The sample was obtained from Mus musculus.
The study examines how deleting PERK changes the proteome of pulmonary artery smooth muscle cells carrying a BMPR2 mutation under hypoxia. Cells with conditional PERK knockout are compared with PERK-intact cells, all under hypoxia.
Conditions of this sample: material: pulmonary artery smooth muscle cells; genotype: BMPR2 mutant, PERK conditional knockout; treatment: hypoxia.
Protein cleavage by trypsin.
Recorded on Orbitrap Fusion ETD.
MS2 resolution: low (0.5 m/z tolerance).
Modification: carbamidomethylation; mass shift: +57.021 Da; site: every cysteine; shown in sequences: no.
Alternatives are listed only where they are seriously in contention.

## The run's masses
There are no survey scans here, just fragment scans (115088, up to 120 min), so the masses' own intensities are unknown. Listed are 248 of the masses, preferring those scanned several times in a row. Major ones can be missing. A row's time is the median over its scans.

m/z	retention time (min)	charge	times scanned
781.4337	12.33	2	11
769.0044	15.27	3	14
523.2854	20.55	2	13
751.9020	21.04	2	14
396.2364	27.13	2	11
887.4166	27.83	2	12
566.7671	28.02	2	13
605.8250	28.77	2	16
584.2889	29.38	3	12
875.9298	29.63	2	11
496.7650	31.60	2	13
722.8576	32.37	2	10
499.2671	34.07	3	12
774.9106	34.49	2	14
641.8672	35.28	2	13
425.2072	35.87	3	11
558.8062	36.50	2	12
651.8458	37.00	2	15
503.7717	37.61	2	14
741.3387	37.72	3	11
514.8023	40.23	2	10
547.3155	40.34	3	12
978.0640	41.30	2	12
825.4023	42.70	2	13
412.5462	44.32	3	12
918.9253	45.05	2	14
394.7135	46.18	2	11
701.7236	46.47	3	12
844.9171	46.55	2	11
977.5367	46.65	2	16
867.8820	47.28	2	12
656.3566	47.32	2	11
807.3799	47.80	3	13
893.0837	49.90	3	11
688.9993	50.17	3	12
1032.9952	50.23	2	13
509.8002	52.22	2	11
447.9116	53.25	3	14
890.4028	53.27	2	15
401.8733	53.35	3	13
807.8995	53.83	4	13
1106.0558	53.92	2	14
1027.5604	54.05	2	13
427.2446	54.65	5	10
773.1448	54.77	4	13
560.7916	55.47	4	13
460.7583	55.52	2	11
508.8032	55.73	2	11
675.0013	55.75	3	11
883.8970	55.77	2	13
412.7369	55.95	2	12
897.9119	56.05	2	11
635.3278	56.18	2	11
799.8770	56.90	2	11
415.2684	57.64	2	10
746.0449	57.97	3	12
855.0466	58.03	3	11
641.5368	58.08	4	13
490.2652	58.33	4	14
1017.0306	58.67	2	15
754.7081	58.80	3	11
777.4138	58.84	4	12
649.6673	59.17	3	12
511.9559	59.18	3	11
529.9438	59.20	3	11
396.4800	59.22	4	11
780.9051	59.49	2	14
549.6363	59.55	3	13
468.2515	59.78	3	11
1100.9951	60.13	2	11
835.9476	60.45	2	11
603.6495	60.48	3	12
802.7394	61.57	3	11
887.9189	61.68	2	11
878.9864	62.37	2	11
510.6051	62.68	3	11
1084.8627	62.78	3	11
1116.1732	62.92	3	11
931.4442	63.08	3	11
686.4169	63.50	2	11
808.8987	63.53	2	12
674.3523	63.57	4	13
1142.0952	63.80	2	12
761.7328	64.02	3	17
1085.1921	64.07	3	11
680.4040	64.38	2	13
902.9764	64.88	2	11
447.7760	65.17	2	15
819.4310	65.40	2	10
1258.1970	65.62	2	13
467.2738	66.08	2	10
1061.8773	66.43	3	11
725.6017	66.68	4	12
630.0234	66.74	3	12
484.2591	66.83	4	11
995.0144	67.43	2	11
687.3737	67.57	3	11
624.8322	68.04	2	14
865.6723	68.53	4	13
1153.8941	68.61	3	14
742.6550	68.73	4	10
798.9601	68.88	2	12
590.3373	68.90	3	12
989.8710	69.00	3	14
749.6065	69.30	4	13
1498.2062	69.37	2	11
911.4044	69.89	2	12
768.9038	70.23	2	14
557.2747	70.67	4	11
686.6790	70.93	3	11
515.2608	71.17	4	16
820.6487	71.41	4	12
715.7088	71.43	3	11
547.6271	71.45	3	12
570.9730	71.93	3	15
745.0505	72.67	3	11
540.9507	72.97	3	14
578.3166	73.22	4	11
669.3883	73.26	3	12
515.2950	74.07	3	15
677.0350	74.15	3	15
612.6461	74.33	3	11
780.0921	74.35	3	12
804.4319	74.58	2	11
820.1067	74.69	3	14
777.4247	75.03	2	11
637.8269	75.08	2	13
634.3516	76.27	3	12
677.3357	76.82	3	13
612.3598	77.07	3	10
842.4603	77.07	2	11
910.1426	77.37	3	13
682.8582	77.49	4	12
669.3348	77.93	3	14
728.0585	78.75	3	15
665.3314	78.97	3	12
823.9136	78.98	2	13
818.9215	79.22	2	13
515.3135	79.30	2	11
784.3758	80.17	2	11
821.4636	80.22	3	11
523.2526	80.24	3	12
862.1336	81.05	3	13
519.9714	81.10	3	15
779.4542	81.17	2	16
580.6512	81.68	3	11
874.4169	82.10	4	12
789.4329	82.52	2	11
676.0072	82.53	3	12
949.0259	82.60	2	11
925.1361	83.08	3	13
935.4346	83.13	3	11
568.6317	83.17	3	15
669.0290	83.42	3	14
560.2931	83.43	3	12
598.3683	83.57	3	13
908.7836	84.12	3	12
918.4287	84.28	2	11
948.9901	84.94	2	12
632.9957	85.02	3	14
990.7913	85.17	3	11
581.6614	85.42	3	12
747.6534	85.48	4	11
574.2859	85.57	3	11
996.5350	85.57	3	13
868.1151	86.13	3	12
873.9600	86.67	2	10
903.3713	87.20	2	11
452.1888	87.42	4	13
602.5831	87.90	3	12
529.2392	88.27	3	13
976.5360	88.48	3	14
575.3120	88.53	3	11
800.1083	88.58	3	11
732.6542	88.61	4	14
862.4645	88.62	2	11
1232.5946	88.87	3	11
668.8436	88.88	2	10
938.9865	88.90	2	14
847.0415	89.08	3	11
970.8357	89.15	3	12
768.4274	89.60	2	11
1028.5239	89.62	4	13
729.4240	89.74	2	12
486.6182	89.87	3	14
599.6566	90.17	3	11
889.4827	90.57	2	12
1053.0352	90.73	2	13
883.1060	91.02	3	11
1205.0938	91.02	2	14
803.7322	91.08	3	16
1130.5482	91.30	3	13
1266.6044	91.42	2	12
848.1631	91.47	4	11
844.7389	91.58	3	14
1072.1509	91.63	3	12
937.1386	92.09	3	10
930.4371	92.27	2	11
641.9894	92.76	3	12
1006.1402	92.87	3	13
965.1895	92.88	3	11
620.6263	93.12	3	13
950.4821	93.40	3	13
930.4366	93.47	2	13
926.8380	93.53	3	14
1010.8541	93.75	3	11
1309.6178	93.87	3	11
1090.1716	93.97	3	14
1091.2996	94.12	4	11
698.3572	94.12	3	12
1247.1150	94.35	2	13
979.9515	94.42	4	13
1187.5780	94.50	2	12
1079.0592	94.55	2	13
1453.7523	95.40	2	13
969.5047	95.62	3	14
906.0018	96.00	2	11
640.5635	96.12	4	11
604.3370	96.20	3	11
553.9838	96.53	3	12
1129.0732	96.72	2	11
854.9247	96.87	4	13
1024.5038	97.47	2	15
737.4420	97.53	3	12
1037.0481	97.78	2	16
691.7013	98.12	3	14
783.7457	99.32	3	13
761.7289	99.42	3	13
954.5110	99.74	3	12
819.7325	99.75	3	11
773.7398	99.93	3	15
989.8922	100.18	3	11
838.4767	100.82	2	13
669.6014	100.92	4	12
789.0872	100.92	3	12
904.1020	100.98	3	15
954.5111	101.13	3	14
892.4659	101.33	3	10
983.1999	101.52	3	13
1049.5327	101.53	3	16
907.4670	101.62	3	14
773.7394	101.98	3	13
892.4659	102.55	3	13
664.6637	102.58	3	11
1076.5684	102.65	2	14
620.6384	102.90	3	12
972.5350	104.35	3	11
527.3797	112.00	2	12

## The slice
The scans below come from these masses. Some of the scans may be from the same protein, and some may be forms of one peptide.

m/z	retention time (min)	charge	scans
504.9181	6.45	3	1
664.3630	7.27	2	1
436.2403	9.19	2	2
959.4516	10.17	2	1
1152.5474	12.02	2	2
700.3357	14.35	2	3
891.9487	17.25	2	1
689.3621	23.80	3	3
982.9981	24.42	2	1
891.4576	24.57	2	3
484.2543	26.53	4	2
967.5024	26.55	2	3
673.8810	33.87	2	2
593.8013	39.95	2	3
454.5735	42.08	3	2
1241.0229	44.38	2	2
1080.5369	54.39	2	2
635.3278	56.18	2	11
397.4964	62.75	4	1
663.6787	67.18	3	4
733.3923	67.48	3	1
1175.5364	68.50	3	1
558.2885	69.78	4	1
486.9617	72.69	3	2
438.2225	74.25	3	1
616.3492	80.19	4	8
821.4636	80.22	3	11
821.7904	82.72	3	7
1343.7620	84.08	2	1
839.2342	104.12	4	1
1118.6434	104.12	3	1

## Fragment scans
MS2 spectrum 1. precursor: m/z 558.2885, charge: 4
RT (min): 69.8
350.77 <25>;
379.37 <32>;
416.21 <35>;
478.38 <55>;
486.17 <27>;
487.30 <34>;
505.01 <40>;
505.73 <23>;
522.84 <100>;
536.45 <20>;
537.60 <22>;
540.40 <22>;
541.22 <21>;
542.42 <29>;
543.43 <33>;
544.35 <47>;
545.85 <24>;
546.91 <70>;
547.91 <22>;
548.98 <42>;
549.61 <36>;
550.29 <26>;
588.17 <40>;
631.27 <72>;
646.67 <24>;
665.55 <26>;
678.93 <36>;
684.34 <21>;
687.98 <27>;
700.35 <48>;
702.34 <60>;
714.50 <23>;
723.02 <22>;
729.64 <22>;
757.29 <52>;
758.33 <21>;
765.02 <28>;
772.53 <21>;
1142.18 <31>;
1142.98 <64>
Putative peptide: GGCEAIVDTGTSLLVGPVEEVK
Probability: 0.60
Fragment assignments:
700.35  y6
350.77  y6^2
757.29  y7
379.37  y7^2
772.53  y15^2
588.17  b6
631.27  b13^2
687.98  b14^2
486.17  y4-H2O
678.93  b14-H2O^2
758.33  y7 M+1

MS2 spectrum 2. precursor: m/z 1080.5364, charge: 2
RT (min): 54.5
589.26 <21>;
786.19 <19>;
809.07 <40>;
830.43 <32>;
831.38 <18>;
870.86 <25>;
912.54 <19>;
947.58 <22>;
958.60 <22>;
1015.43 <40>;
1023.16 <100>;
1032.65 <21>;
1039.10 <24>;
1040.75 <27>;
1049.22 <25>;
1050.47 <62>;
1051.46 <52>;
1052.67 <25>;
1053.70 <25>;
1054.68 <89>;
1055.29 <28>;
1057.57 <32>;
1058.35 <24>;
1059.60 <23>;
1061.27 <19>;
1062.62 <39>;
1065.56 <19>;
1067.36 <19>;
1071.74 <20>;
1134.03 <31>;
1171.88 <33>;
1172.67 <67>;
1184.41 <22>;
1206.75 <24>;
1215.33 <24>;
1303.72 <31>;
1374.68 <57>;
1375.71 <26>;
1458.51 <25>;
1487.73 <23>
Putative peptide: DELADEIANSSGKGALALEEK
Probability: 0.99
Fragment assignments:
589.26  y5
830.43  y8
958.60  y9
1015.43  y10
1303.72  y13
1374.68  y14
1487.73  y15
809.07  y16^2
1023.16  y20^2
786.19  b7
1458.51  b15
1184.41  b12-H2O
1071.74  prec-H2O^2
831.38  y8 M+1
1375.71  y14 M+1

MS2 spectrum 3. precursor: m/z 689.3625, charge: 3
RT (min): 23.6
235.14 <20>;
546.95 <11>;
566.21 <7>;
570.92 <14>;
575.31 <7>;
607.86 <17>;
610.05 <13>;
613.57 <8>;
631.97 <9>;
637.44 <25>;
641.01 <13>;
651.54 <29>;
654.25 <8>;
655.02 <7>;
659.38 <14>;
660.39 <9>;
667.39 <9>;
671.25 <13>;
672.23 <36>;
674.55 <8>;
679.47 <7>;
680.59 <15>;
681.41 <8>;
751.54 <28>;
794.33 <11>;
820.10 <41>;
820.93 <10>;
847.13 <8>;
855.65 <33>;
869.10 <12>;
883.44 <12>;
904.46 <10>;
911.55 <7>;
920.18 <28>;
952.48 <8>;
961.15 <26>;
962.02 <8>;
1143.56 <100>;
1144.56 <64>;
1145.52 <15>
Putative peptide: no peptide assigned

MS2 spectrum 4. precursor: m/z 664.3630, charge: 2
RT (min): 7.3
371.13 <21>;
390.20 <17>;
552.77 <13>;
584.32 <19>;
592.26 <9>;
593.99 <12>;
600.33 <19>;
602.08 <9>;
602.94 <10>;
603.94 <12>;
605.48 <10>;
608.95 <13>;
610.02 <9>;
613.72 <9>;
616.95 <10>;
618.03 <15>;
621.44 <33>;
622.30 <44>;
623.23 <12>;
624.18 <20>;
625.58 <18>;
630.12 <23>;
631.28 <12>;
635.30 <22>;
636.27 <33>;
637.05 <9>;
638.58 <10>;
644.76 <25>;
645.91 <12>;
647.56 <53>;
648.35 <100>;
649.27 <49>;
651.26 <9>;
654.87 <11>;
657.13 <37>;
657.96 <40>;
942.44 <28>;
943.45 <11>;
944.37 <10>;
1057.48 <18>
Putative peptide: no confident match

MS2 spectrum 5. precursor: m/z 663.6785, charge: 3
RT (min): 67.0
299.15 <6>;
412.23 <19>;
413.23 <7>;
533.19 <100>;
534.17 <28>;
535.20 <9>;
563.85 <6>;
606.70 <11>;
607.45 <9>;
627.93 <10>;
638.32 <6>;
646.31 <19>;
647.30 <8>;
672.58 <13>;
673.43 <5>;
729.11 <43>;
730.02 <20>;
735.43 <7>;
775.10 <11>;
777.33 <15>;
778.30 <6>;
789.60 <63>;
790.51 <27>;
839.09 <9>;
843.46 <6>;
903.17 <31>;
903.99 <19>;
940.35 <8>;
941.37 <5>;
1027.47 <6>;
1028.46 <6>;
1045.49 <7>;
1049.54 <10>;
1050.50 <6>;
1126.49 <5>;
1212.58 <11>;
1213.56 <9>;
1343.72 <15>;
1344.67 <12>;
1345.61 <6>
Putative peptide: AIGAVPLIQGEYMIPCEK
Probability: 0.99
Fragment assignments:
533.19  y4
646.31  y5
777.33  y6
940.35  y7
1126.49  y9
563.85  y9^2
627.93  y10^2
789.60  y13^2
839.09  y14^2
903.17  y16^2
412.23  b5
735.43  b8
1049.54  b11
1212.58  b12
606.70  b12^2
1343.72  b13
672.58  b13^2
729.11  b14^2
413.23  b5 M+1
534.17  y4 M+1
647.30  y5 M+1
778.30  y6 M+1
941.37  y7 M+1
1050.50  b11 M+1
1213.56  b12 M+1
1344.67  b13 M+1

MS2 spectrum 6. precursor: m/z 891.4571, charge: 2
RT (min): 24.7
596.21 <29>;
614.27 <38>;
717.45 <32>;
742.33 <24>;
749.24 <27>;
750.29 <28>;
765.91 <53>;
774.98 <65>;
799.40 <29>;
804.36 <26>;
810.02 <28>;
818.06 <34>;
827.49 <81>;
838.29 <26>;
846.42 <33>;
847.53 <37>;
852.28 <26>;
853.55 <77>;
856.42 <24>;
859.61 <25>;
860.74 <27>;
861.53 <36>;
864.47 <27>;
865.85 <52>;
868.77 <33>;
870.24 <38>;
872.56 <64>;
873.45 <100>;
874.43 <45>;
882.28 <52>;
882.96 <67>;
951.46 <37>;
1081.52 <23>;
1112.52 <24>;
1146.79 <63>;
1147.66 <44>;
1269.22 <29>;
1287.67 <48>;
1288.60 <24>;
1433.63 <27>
Putative peptide: YYTLEEIQKHKDSK
Probability: 0.99
Fragment assignments:
614.27  y5
742.33  y6
870.24  y7
1112.52  y9
810.02  y13^2
799.40  b6
1433.63  b11
717.45  b11^2
774.98  b12^2
596.21  y5-H2O
852.28  y7-H2O
882.28  prec-H2O^2

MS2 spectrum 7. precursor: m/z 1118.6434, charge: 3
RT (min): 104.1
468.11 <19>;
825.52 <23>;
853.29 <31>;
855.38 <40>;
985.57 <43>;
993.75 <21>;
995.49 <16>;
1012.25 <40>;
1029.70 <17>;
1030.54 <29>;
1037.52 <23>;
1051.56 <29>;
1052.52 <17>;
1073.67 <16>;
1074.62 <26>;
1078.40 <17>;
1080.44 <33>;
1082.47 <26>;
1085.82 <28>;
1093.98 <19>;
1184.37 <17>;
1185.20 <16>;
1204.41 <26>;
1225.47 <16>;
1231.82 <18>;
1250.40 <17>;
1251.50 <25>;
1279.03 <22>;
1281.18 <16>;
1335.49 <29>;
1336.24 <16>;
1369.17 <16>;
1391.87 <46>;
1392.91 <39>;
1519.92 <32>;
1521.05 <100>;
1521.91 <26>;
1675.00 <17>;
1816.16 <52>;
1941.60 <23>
Putative peptide: ALVIAPLFGIAQVVYFLGIAESLLGLLQEPQA
Probability: 0.60
Fragment assignments:
855.38  y8
468.11  b5
825.52  b8
995.49  b10
1816.16  b17
993.75  b19^2
1093.98  b21^2
1250.40  b24^2
1279.03  b25^2
1335.49  b26^2
1391.87  b27^2

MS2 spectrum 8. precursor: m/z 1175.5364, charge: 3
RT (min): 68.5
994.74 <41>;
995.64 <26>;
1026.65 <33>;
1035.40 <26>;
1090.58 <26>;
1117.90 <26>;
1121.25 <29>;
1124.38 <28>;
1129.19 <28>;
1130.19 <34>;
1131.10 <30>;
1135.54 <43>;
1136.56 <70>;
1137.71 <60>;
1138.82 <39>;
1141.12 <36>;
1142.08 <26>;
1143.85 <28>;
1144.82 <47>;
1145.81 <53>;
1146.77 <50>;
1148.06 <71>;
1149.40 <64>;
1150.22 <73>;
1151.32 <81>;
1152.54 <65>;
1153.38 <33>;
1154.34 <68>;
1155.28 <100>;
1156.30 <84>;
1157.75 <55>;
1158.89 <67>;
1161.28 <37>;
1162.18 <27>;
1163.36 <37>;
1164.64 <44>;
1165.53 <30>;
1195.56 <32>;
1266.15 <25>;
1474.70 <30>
Putative peptide: SQLEAVFLRDWESPYSHDLDTSANSVGNACR
Probability: 0.60
Fragment assignments:
1035.40  y10
1136.56  y11
1090.58  y20^2
1117.90  b30^3
1474.70  b12 or b26^2

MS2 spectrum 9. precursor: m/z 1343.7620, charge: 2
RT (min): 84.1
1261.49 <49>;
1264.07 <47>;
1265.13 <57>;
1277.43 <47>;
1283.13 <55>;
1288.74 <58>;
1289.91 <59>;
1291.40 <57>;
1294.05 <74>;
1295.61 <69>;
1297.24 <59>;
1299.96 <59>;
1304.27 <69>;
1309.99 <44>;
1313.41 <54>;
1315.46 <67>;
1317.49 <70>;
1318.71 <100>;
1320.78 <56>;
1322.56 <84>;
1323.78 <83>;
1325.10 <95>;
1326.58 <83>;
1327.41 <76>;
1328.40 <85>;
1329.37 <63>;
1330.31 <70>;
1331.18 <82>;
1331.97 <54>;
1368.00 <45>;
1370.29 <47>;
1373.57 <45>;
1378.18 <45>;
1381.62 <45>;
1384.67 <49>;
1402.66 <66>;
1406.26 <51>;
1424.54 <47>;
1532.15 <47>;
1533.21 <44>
Putative peptide: no peptide assigned

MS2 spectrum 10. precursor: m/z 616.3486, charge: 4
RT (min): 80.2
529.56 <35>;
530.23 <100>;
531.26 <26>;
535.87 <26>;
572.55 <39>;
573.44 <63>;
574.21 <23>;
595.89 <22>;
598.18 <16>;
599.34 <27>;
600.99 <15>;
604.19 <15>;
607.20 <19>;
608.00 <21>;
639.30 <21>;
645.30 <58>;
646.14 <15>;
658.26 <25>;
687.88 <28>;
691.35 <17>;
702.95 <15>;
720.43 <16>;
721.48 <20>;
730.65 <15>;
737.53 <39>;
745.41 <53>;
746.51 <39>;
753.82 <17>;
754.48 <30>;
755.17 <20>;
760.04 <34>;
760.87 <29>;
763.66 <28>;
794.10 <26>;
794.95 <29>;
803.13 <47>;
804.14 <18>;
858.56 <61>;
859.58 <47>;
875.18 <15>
Putative peptide: IAVSKPNGPLADLQSLLQSGAQVR
Probability: 0.90
Fragment assignments:
530.23  y5
745.41  y7
858.56  y8
702.95  b14^2
803.13  b16^2
599.34  y6-H2O
531.26  y5 M+1

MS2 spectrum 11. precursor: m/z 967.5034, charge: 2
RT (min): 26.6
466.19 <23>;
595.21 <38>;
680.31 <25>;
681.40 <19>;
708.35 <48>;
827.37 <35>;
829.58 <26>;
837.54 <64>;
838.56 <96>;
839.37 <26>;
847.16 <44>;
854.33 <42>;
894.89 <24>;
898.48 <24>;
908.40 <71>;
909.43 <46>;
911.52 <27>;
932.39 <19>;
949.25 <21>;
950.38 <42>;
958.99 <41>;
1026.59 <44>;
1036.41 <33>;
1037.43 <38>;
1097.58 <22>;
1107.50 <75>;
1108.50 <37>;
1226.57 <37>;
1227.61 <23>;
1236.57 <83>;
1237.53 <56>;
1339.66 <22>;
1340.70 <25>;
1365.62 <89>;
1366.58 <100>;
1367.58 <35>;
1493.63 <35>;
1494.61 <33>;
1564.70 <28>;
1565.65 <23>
Putative peptide: LKQAKEEAQAEIEQYR
Probability: 0.99
Fragment assignments:
466.19  y3
595.21  y4
708.35  y5
837.54  y6
908.40  y7
1036.41  y8
1107.50  y9
1236.57  y10
1365.62  y11
1493.63  y12
1564.70  y13
847.16  y14^2
827.37  b7
898.48  b8
1026.59  b9
1097.58  b10
1226.57  b11
1339.66  b12
680.31  b6-H2O
909.43  y7 M+1
1108.50  y9 M+1
1227.61  b11 M+1
1237.53  y10 M+1
1494.61  y12 M+1
1565.65  y13 M+1

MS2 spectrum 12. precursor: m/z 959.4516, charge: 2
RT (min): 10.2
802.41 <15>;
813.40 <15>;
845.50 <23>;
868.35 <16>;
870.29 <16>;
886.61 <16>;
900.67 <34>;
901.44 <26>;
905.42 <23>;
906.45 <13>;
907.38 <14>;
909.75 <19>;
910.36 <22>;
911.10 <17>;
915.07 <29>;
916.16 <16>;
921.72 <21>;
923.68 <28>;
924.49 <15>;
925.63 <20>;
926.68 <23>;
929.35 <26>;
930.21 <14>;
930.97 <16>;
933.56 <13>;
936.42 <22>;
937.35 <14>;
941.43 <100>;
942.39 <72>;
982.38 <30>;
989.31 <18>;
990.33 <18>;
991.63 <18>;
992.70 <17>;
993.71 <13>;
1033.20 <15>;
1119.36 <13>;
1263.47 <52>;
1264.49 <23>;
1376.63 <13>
Putative peptide: AKEAAALGSHGSCSSEVEK
Probability: 0.90
Fragment assignments:
982.38  y9
1119.36  y10
1263.47  y12
1376.63  y13
936.42  b10
907.38  y8-H2O
937.35  b10 M+1
1264.49  y12 M+1

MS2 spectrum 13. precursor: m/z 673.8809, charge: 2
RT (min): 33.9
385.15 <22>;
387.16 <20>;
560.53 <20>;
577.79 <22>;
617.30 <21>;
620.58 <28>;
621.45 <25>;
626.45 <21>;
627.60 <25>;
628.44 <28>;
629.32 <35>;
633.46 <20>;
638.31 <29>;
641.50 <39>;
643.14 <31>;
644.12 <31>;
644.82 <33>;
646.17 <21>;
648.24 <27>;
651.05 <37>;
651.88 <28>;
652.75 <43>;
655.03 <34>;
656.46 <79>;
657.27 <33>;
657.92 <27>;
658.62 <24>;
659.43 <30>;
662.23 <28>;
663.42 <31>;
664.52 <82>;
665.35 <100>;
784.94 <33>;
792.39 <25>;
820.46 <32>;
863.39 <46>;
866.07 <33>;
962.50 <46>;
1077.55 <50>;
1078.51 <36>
Putative peptide: LRDVAAVNGLYR
Probability: 0.99
Fragment assignments:
792.39  y7
863.39  y8
962.50  y9
1077.55  y10
617.30  y11^2
385.15  b3
626.45  b6
664.52  prec-H2O^2
1078.51  y10 M+1

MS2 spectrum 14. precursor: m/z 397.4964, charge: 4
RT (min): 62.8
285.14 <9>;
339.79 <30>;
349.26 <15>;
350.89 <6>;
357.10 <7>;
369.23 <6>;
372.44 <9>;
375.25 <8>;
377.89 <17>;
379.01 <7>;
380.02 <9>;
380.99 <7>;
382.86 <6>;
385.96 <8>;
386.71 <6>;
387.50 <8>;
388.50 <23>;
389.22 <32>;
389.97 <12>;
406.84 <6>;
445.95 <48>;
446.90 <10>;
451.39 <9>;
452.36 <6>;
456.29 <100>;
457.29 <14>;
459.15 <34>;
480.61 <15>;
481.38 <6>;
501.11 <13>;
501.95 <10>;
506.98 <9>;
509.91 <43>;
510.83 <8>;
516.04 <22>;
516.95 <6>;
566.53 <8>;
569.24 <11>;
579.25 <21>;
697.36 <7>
Putative peptide: VISGVLQLGNIAFKK
Probability: 0.90
Fragment assignments:
389.22  y7^2
445.95  y8^2
509.91  y9^2
566.53  y10^2
459.15  y13^3
357.10  b4
456.29  b5
569.24  b6
697.36  b7
349.26  b7^2
457.29  b5 M+1

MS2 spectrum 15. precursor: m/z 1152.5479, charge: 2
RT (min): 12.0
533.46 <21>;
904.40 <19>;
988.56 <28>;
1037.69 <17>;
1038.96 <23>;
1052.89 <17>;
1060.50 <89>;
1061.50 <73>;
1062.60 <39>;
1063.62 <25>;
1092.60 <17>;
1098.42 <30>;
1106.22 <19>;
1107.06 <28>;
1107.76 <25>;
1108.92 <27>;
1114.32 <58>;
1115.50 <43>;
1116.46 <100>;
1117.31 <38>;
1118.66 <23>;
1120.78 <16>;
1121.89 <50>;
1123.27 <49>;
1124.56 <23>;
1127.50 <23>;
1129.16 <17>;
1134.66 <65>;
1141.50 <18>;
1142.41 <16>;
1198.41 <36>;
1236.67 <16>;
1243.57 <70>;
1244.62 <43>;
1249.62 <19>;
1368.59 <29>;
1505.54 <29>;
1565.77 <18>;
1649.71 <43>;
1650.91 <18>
Relative to scan 12, the neutral mass is about 386.19 Da heavier. Shifted by that mass: scan 12's y9 to 1368.59 (y12 here), y10 to 1505.54 (y13 here), y12 to 1649.71 (y15 here).
Putative peptide: AKEAAALGSHGSCSSEVEKETR
Probability: 0.90
Fragment assignments:
533.46  y4
1368.59  y12
1505.54  y13
1649.71  y15
988.56  y19^2
1052.89  y20^2

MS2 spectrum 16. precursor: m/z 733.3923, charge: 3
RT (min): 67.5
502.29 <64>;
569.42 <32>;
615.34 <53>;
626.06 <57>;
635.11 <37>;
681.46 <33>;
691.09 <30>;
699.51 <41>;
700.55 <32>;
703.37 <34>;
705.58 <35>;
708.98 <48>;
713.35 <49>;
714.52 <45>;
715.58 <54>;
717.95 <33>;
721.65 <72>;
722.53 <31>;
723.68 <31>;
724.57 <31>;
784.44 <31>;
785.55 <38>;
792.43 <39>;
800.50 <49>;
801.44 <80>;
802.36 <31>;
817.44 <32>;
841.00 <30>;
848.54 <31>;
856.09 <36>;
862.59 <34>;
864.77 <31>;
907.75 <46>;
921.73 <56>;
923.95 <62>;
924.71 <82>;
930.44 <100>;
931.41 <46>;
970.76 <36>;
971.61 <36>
Putative peptide: EQVLETVKNNIEWLNVNR
Probability: 0.99
Fragment assignments:
502.29  y4
615.34  y5
801.44  y6
930.44  y7
800.50  y13^2
921.73  y15^2
635.11  b11^2
699.51  b12^2
792.43  b13^2
802.36  y6 M+1
931.41  y7 M+1

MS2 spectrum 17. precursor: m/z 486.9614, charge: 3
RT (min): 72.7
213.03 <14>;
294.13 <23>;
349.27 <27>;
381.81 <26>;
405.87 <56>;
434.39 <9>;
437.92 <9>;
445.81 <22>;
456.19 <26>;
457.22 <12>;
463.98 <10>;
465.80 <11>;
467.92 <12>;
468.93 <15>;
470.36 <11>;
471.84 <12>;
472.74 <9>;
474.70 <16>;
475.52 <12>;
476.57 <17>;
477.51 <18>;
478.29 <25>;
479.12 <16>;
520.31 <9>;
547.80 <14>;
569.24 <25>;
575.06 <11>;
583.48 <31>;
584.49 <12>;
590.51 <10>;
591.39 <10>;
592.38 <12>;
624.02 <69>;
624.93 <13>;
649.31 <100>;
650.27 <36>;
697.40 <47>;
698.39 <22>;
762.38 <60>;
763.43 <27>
Relative to scan 14, this peptide measures about 128.09 Da lighter. Recurring here: that scan's b5, b6, b7 and b7^2. Moved by the same mass, divided by the ion's charge: that scan's y8^2 to 381.81 (y7^2 here), y9^2 to 445.81 (y8^2 here).
Putative peptide: VISGVLQLGNIAFK
Probability: 0.99
Fragment assignments:
294.13  y2
478.29  y4
592.38  y5
649.31  y6
762.38  y7
381.81  y7^2
445.81  y8^2
624.02  y12^2
213.03  b2
456.19  b5
569.24  b6
697.40  b7
349.27  b7^2
405.87  b8^2
434.39  b9^2
547.80  b11^2
583.48  b12^2
650.27  y6 M+1
698.39  b7 M+1
763.43  y7 M+1

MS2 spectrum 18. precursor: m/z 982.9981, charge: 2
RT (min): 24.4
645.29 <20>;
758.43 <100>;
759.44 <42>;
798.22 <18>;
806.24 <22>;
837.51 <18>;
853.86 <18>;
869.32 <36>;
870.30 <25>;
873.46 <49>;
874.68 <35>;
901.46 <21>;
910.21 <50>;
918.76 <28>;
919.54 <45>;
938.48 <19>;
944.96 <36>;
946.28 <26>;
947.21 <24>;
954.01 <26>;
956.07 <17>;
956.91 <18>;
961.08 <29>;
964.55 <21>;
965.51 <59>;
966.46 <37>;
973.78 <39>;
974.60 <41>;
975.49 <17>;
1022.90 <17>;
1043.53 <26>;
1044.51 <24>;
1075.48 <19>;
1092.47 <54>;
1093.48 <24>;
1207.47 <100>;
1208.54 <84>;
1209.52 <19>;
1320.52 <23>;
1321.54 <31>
Putative peptide: KLENCNYAVDLGKNQAK
Probability: 0.99
Fragment assignments:
758.43  y7
873.46  y8
1043.53  y10
1092.47  b9
1207.47  b10
1075.48  b9-NH3
645.29  b5 or y6
1320.52  b11 or y12
973.78  prec-H2O^2
759.44  y7 M+1
1093.48  b9 M+1
1208.54  b10 M+1

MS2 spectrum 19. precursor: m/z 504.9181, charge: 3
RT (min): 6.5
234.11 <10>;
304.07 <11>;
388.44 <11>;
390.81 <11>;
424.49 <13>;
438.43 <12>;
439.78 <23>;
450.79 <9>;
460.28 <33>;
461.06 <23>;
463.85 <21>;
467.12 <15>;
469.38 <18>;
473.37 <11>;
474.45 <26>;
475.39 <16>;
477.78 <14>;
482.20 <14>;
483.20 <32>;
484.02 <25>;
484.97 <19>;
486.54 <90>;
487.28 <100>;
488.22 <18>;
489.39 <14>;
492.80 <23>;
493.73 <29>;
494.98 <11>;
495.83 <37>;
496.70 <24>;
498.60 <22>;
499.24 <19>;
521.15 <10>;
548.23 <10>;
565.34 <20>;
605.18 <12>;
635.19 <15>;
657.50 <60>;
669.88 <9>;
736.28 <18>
Putative peptide: AKALHGAQTSDEER
Probability: 0.99
Fragment assignments:
304.07  y2
548.23  y4
635.19  y5
736.28  y6
565.34  y10^2
657.50  y12^2
439.78  b9^2
483.20  b10^2
669.88  b13^2
499.24  prec-H2O^3

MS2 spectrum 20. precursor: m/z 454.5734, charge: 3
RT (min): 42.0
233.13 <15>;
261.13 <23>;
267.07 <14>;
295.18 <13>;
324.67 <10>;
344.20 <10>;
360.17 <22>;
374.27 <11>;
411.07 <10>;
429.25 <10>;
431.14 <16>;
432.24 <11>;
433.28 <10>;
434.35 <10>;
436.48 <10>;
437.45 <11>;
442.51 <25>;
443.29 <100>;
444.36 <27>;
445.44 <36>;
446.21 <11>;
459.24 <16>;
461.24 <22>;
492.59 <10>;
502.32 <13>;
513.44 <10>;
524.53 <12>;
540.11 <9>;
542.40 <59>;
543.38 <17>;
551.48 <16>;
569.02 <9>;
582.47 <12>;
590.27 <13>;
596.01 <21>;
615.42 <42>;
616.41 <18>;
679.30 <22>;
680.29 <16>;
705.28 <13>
Putative peptide: LFVVPTDESQAR
Probability: 0.99
Fragment assignments:
374.27  y3
461.24  y4
590.27  y5
705.28  y6
551.48  y10^2
261.13  b2
360.17  b3
459.24  b4
542.40  y10-H2O^2
233.13  a2
443.29  y8-H2O^2 or y4-H2O

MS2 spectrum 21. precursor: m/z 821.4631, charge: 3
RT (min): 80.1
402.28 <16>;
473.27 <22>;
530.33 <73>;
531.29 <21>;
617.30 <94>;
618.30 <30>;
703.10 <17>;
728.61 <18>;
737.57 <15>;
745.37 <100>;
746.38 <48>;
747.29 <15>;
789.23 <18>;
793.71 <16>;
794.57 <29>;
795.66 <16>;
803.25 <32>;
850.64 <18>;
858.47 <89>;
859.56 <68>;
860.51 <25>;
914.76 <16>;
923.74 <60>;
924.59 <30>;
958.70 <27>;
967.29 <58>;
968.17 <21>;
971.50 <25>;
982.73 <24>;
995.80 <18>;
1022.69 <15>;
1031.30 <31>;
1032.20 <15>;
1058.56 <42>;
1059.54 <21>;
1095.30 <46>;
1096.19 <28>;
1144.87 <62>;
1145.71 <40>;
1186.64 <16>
The same neutral mass as scan 10, at another charge and at about the same time. The peaks in common include that scan's b14^2, b16^2, y5, y7 and y8.
Putative peptide: IAVSKPNGPLADLQSLLQSGAQVR
Probability: 0.99
Fragment assignments:
402.28  y3
473.27  y4
530.33  y5
617.30  y6
745.37  y7
858.47  y8
971.50  y9
1058.56  y10
1186.64  y11
982.73  y19^2
703.10  b14^2
803.25  b16^2
923.74  b18^2
967.29  b19^2
995.80  b20^2
1031.30  b21^2
1095.30  b22^2
1144.87  b23^2
737.57  b15-H2O^2
850.64  b17-H2O^2
531.29  y5 M+1
618.30  y6 M+1
1059.54  y10 M+1

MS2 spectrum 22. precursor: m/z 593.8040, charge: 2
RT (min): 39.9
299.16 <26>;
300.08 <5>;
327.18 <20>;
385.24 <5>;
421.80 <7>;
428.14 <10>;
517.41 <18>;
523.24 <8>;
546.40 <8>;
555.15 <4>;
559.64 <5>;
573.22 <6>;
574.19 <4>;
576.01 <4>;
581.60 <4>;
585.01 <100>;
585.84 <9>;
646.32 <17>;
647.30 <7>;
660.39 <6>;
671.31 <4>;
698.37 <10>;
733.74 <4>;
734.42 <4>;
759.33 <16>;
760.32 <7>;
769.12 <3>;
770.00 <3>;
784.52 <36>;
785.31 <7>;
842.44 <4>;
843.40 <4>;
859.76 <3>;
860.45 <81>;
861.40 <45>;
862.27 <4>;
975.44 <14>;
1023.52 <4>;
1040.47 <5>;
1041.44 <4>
Putative peptide: YYTLEEIQK
Probability: 0.99
Fragment assignments:
517.41  y4
646.32  y5
759.33  y6
860.45  y7
327.18  b2
428.14  b3
1040.47  b8
842.44  y7-H2O
523.24  b4-H2O
299.16  a2
585.01  prec-H2O^2
647.30  y5 M+1
760.32  y6 M+1
861.40  y7 M+1
1041.44  b8 M+1

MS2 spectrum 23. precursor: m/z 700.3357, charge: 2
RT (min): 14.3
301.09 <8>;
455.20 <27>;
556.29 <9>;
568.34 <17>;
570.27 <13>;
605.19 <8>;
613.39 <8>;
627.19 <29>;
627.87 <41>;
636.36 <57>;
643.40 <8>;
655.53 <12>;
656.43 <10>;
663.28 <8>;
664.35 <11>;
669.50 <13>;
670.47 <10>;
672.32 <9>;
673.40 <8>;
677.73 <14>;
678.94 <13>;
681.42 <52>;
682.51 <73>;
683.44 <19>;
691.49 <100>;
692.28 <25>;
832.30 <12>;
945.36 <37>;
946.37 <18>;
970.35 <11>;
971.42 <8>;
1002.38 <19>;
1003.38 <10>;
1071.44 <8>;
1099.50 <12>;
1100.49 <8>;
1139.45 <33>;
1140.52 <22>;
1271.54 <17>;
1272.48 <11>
Putative peptide: KGDECELLGHNK
Probability: 0.99
Fragment assignments:
455.20  y4
568.34  y5
681.42  y6
970.35  y8
1099.50  y9
1271.54  y11
636.36  y11^2
301.09  b3
832.30  b7
945.36  b8
1002.38  b9
1139.45  b10
570.27  b10^2
663.28  y6-H2O
664.35  y6-NH3
691.49  prec-H2O^2
946.37  b8 M+1
971.42  y8 M+1
1003.38  b9 M+1
1100.49  y9 M+1
1140.52  b10 M+1
1272.48  y11 M+1

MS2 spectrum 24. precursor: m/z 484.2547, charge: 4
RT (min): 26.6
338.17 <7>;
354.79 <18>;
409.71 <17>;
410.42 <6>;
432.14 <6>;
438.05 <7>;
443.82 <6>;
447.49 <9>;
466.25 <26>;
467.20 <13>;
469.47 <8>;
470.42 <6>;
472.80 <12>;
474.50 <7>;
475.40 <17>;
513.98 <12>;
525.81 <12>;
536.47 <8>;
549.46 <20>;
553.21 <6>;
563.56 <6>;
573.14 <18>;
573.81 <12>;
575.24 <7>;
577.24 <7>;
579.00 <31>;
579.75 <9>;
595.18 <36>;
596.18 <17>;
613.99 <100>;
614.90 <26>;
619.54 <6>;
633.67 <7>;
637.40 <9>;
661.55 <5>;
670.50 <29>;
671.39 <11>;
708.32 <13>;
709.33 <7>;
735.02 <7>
The same neutral mass as scan 11, in a different charge state and at about the same time. Recurring here: scan 11's y3, y4 and y5.
Putative peptide: LKQAKEEAQAEIEQYR
Probability: 0.90
Fragment assignments:
338.17  y2
466.25  y3
595.18  y4
708.32  y5
354.79  y5^2
513.98  b9^2
549.46  b10^2
613.99  b11^2
409.71  b11^3
670.50  b12^2
447.49  b12^3
735.02  b13^2
577.24  y4-H2O
596.18  y4 M+1
709.33  y5 M+1

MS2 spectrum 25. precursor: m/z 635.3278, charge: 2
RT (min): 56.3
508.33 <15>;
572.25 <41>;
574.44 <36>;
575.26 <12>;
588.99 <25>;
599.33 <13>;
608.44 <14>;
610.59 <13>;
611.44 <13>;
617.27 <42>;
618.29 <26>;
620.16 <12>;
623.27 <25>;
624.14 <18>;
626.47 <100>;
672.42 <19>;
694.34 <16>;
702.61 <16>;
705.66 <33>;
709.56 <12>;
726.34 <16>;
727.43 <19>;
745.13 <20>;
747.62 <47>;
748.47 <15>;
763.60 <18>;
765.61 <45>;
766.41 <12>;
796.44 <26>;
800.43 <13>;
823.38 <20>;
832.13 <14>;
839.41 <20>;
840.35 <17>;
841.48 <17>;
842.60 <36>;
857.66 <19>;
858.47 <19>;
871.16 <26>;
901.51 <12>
Putative peptide: unassigned

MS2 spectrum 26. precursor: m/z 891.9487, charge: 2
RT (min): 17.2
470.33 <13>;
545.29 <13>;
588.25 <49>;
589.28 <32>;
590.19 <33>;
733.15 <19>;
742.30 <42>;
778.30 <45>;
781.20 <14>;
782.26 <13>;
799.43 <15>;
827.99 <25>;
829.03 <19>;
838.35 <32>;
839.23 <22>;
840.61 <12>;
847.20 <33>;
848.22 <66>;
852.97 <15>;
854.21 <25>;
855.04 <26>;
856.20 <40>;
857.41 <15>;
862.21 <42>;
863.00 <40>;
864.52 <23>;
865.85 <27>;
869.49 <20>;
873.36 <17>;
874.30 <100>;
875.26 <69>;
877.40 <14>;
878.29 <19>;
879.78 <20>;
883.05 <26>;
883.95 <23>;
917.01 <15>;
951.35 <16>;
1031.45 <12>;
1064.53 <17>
Compared with scan 23, this peptide measures about 383.23 Da heavier. Moved by the same mass, divided by the ion's charge: that scan's y4 to 838.35 (y7 here), y5 to 951.35 (y8 here), y6 to 1064.53 (y9 here), y11^2 to 827.99 (y14^2 here).
Putative peptide: KGDECELLGHNKNIR
Probability: 0.99
Fragment assignments:
781.20  y6
838.35  y7
951.35  y8
1064.53  y9
742.30  y12^2
799.43  y13^2
827.99  y14^2
590.19  b5
883.05  prec-H2O^2
839.23  y7 M+1

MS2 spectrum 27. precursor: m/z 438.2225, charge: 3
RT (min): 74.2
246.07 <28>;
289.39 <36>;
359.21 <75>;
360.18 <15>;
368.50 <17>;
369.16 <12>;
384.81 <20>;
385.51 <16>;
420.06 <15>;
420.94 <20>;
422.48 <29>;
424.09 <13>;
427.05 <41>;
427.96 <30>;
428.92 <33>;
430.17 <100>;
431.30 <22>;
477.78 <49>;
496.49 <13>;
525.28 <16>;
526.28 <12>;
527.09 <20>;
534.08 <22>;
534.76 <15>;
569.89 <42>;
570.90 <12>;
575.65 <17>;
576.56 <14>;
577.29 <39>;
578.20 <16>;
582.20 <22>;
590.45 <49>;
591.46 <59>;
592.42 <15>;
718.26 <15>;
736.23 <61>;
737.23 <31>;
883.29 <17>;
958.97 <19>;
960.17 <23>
Putative peptide: SSFIDDAFALAR
Probability: 0.99
Fragment assignments:
246.07  y2
359.21  y3
430.17  y4
577.29  y5
289.39  y5^2
496.49  y9^2
736.23  b7
368.50  b7^2
883.29  b8
477.78  b9^2
534.08  b10^2
718.26  b7-H2O
525.28  b10-H2O^2
569.89  y10^2 or b11^2
360.18  y3 M+1
431.30  y4 M+1
578.20  y5 M+1
737.23  b7 M+1

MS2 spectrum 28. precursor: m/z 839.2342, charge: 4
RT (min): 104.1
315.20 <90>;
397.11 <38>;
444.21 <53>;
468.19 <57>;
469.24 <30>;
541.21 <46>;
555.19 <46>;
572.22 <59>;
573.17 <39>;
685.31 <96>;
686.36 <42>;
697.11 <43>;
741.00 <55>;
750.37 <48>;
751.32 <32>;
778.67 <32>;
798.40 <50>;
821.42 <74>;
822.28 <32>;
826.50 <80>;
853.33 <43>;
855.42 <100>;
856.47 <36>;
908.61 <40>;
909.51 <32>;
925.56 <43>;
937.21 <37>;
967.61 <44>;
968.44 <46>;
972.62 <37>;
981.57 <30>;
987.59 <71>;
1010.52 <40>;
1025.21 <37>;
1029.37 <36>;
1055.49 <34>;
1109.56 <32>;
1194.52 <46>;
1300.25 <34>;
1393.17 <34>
Putative peptide: ALVIAPLFGIAQVVYFLGIAESLLGLLQEPQA
Probability: 0.90
Fragment assignments:
315.20  y3
444.21  y4
572.22  y5
685.31  y6
798.40  y7
855.42  y8
968.44  y9
397.11  b4
468.19  b5
1194.52  b12
908.61  b17^2
937.21  b18^2
1029.37  b20^2
686.36  y6 M+1
856.47  y8 M+1

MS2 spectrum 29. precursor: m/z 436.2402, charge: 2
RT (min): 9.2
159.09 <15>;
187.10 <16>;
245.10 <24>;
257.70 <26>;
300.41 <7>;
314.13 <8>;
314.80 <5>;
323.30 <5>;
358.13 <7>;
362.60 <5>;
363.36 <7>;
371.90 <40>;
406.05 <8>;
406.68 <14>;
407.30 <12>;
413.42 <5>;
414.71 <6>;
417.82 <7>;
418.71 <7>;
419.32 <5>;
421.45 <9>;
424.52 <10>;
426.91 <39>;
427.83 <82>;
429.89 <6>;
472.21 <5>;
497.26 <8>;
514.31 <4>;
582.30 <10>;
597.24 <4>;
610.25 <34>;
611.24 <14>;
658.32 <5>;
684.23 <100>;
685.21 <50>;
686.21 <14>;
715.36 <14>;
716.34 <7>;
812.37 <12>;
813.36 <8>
Putative peptide: RGGSRLPE
Probability: 0.99
Fragment assignments:
245.10  y2
658.32  y6
715.36  y7
610.25  b6-NH3
257.70  y4^2 or b5^2
497.26  b5-NH3 or y4-NH3
426.91  prec-H2O^2
611.24  b6-NH3 M+1
716.34  y7 M+1

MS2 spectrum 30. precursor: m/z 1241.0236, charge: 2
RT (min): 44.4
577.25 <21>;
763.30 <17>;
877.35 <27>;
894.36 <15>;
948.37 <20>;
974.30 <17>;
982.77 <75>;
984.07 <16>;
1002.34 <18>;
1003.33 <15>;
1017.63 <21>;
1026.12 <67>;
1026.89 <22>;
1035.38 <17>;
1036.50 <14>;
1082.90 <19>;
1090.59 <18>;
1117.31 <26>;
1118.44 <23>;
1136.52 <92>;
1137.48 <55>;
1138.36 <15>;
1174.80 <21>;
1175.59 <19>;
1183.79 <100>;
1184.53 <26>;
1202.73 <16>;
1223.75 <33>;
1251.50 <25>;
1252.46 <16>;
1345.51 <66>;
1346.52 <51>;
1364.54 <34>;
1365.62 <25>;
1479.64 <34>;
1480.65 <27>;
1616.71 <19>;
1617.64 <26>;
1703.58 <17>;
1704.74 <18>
Putative peptide: DWESPYSHDLDTSANSVGNACR
Probability: 0.99
Fragment assignments:
577.25  y5
763.30  y7
877.35  y8
948.37  y9
1035.38  y10
1136.52  y11
1251.50  y12
1364.54  y13
1479.64  y14
1616.71  y15
1703.58  y16
982.77  y18^2
1026.12  y19^2
1090.59  y20^2
1183.79  y21^2
1002.34  b8
1117.31  b9
1345.51  b11
974.30  a8
1036.50  y10 M+1
1137.48  y11 M+1
1252.46  y12 M+1
1346.52  b11 M+1
1365.62  y13 M+1
1480.65  y14 M+1
1704.74  y16 M+1

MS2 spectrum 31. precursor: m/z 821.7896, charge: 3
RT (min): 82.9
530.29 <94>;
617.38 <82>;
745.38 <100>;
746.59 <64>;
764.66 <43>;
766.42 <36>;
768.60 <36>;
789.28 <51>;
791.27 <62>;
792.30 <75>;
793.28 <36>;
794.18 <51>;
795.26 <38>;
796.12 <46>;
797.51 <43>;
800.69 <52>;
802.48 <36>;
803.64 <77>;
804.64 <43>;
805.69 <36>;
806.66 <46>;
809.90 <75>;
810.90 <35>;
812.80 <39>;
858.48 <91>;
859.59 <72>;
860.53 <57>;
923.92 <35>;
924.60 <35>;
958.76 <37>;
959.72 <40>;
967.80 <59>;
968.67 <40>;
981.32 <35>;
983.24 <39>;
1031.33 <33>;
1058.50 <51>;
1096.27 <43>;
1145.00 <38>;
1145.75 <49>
Compared with scan 21, this peptide measures about 0.98 Da heavier. Shared peaks include scan 21's b16^2, b18^2, y5, y6, y7, y8 and y10.
Putative peptide: IAVSKPN(deam)GPLADLQSLLQSGAQVR
Probability: 0.80
Not ruled out: IAVSKPNGPLADLQ(deam)SLLQSGAQVR, probability 0.05
Fragment assignments (top candidate):
530.29  y5
617.38  y6
745.38  y7
858.48  y8
1058.50  y10
983.24  y19^2
803.64  b16^2
923.92  b18^2
967.80  b19^2

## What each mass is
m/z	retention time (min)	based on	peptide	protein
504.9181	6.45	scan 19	AKALHGAQTSDEER	Slirp
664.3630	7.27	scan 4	not assigned	-
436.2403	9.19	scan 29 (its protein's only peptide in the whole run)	RGGSRLPE	Tspo (rests on one peptide)
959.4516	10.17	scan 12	AKEAAALGSHGSCSSEVEK	Atp6v1g1
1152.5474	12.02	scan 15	AKEAAALGSHGSCSSEVEKETR	Atp6v1g1
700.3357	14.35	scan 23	KGDECELLGHNK	Tufm
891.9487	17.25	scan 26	KGDECELLGHNKNIR	Tufm
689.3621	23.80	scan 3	not assigned	-
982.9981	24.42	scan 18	KLENCNYAVDLGKNQAK	Lcp1
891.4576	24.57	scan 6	YYTLEEIQKHKDSK	Cyb5a
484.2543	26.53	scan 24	LKQAKEEAQAEIEQYR	Atp6v1g1
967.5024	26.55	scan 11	LKQAKEEAQAEIEQYR	Atp6v1g1
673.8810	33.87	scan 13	LRDVAAVNGLYR	Emc10
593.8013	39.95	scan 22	YYTLEEIQK	Cyb5a
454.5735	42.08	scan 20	LFVVPTDESQAR	Pld3
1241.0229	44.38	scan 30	DWESPYSHDLDTSANSVGNACR	Pld3
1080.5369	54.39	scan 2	DELADEIANSSGKGALALEEK	Myh9
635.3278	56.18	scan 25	not assigned	-
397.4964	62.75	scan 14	VISGVLQLGNIAFKK	Myh9
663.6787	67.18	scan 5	AIGAVPLIQGEYMIPCEK	Ctsd
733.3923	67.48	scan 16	EQVLETVKNNIEWLNVNR	Enpep
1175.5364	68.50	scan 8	SQLEAVFLRDWESPYSHDLDTSANSVGNACR (uncertain)	Pld3, if the peptide is right
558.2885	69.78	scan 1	GGCEAIVDTGTSLLVGPVEEVK (uncertain)	Ctsd, if the peptide is right
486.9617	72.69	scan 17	VISGVLQLGNIAFK	Myh9
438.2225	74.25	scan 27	SSFIDDAFALAR	Enpep
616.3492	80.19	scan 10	IAVSKPNGPLADLQSLLQSGAQVR	Pld3
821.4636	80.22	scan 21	IAVSKPNGPLADLQSLLQSGAQVR	Pld3
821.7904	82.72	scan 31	IAVSKPN(deam)GPLADLQSLLQSGAQVR (site uncertain)	Pld3
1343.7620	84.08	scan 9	not assigned	-
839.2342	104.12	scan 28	ALVIAPLFGIAQVVYFLGIAESLLGLLQEPQA	Slc25a22
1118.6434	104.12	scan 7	ALVIAPLFGIAQVVYFLGIAESLLGLLQEPQA (uncertain)	Slc25a22, if the peptide is right

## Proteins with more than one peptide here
- Scans 2, 14 and 17: 3 peptides of Myosin-9 (Myh9, Q8VDD5). These scans cover residues 342-356 and 1704-1724 of its 1960 residues.
- Scans 6 and 22: 2 peptides of Cytochrome b5 (Cyb5a, P56395). These scans cover residues 11-24 of its 134 residues.
- Scans 10, 20, 21, 30 and 31: 3 peptides of 5'-3' exonuclease PLD3 (Pld3, O35405). These scans cover residues 163-186, 395-406 and 465-486 of its 488 residues. Scan 8 may belong here too.
- Scans 11, 12, 15 and 24: 3 peptides of V-type proton ATPase subunit G 1 (Atp6v1g1, Q9CR51). These scans cover residues 33-48 and 57-78 of its 118 residues.
- Scans 16 and 27: 2 peptides of Glutamyl aminopeptidase (Enpep, P16406). These scans cover residues 647-658 and 917-934 of its 945 residues.
- Scans 23 and 26: 2 peptides of Elongation factor Tu, mitochondrial (Tufm, Q8BFR5). These scans cover residues 286-300 of its 452 residues.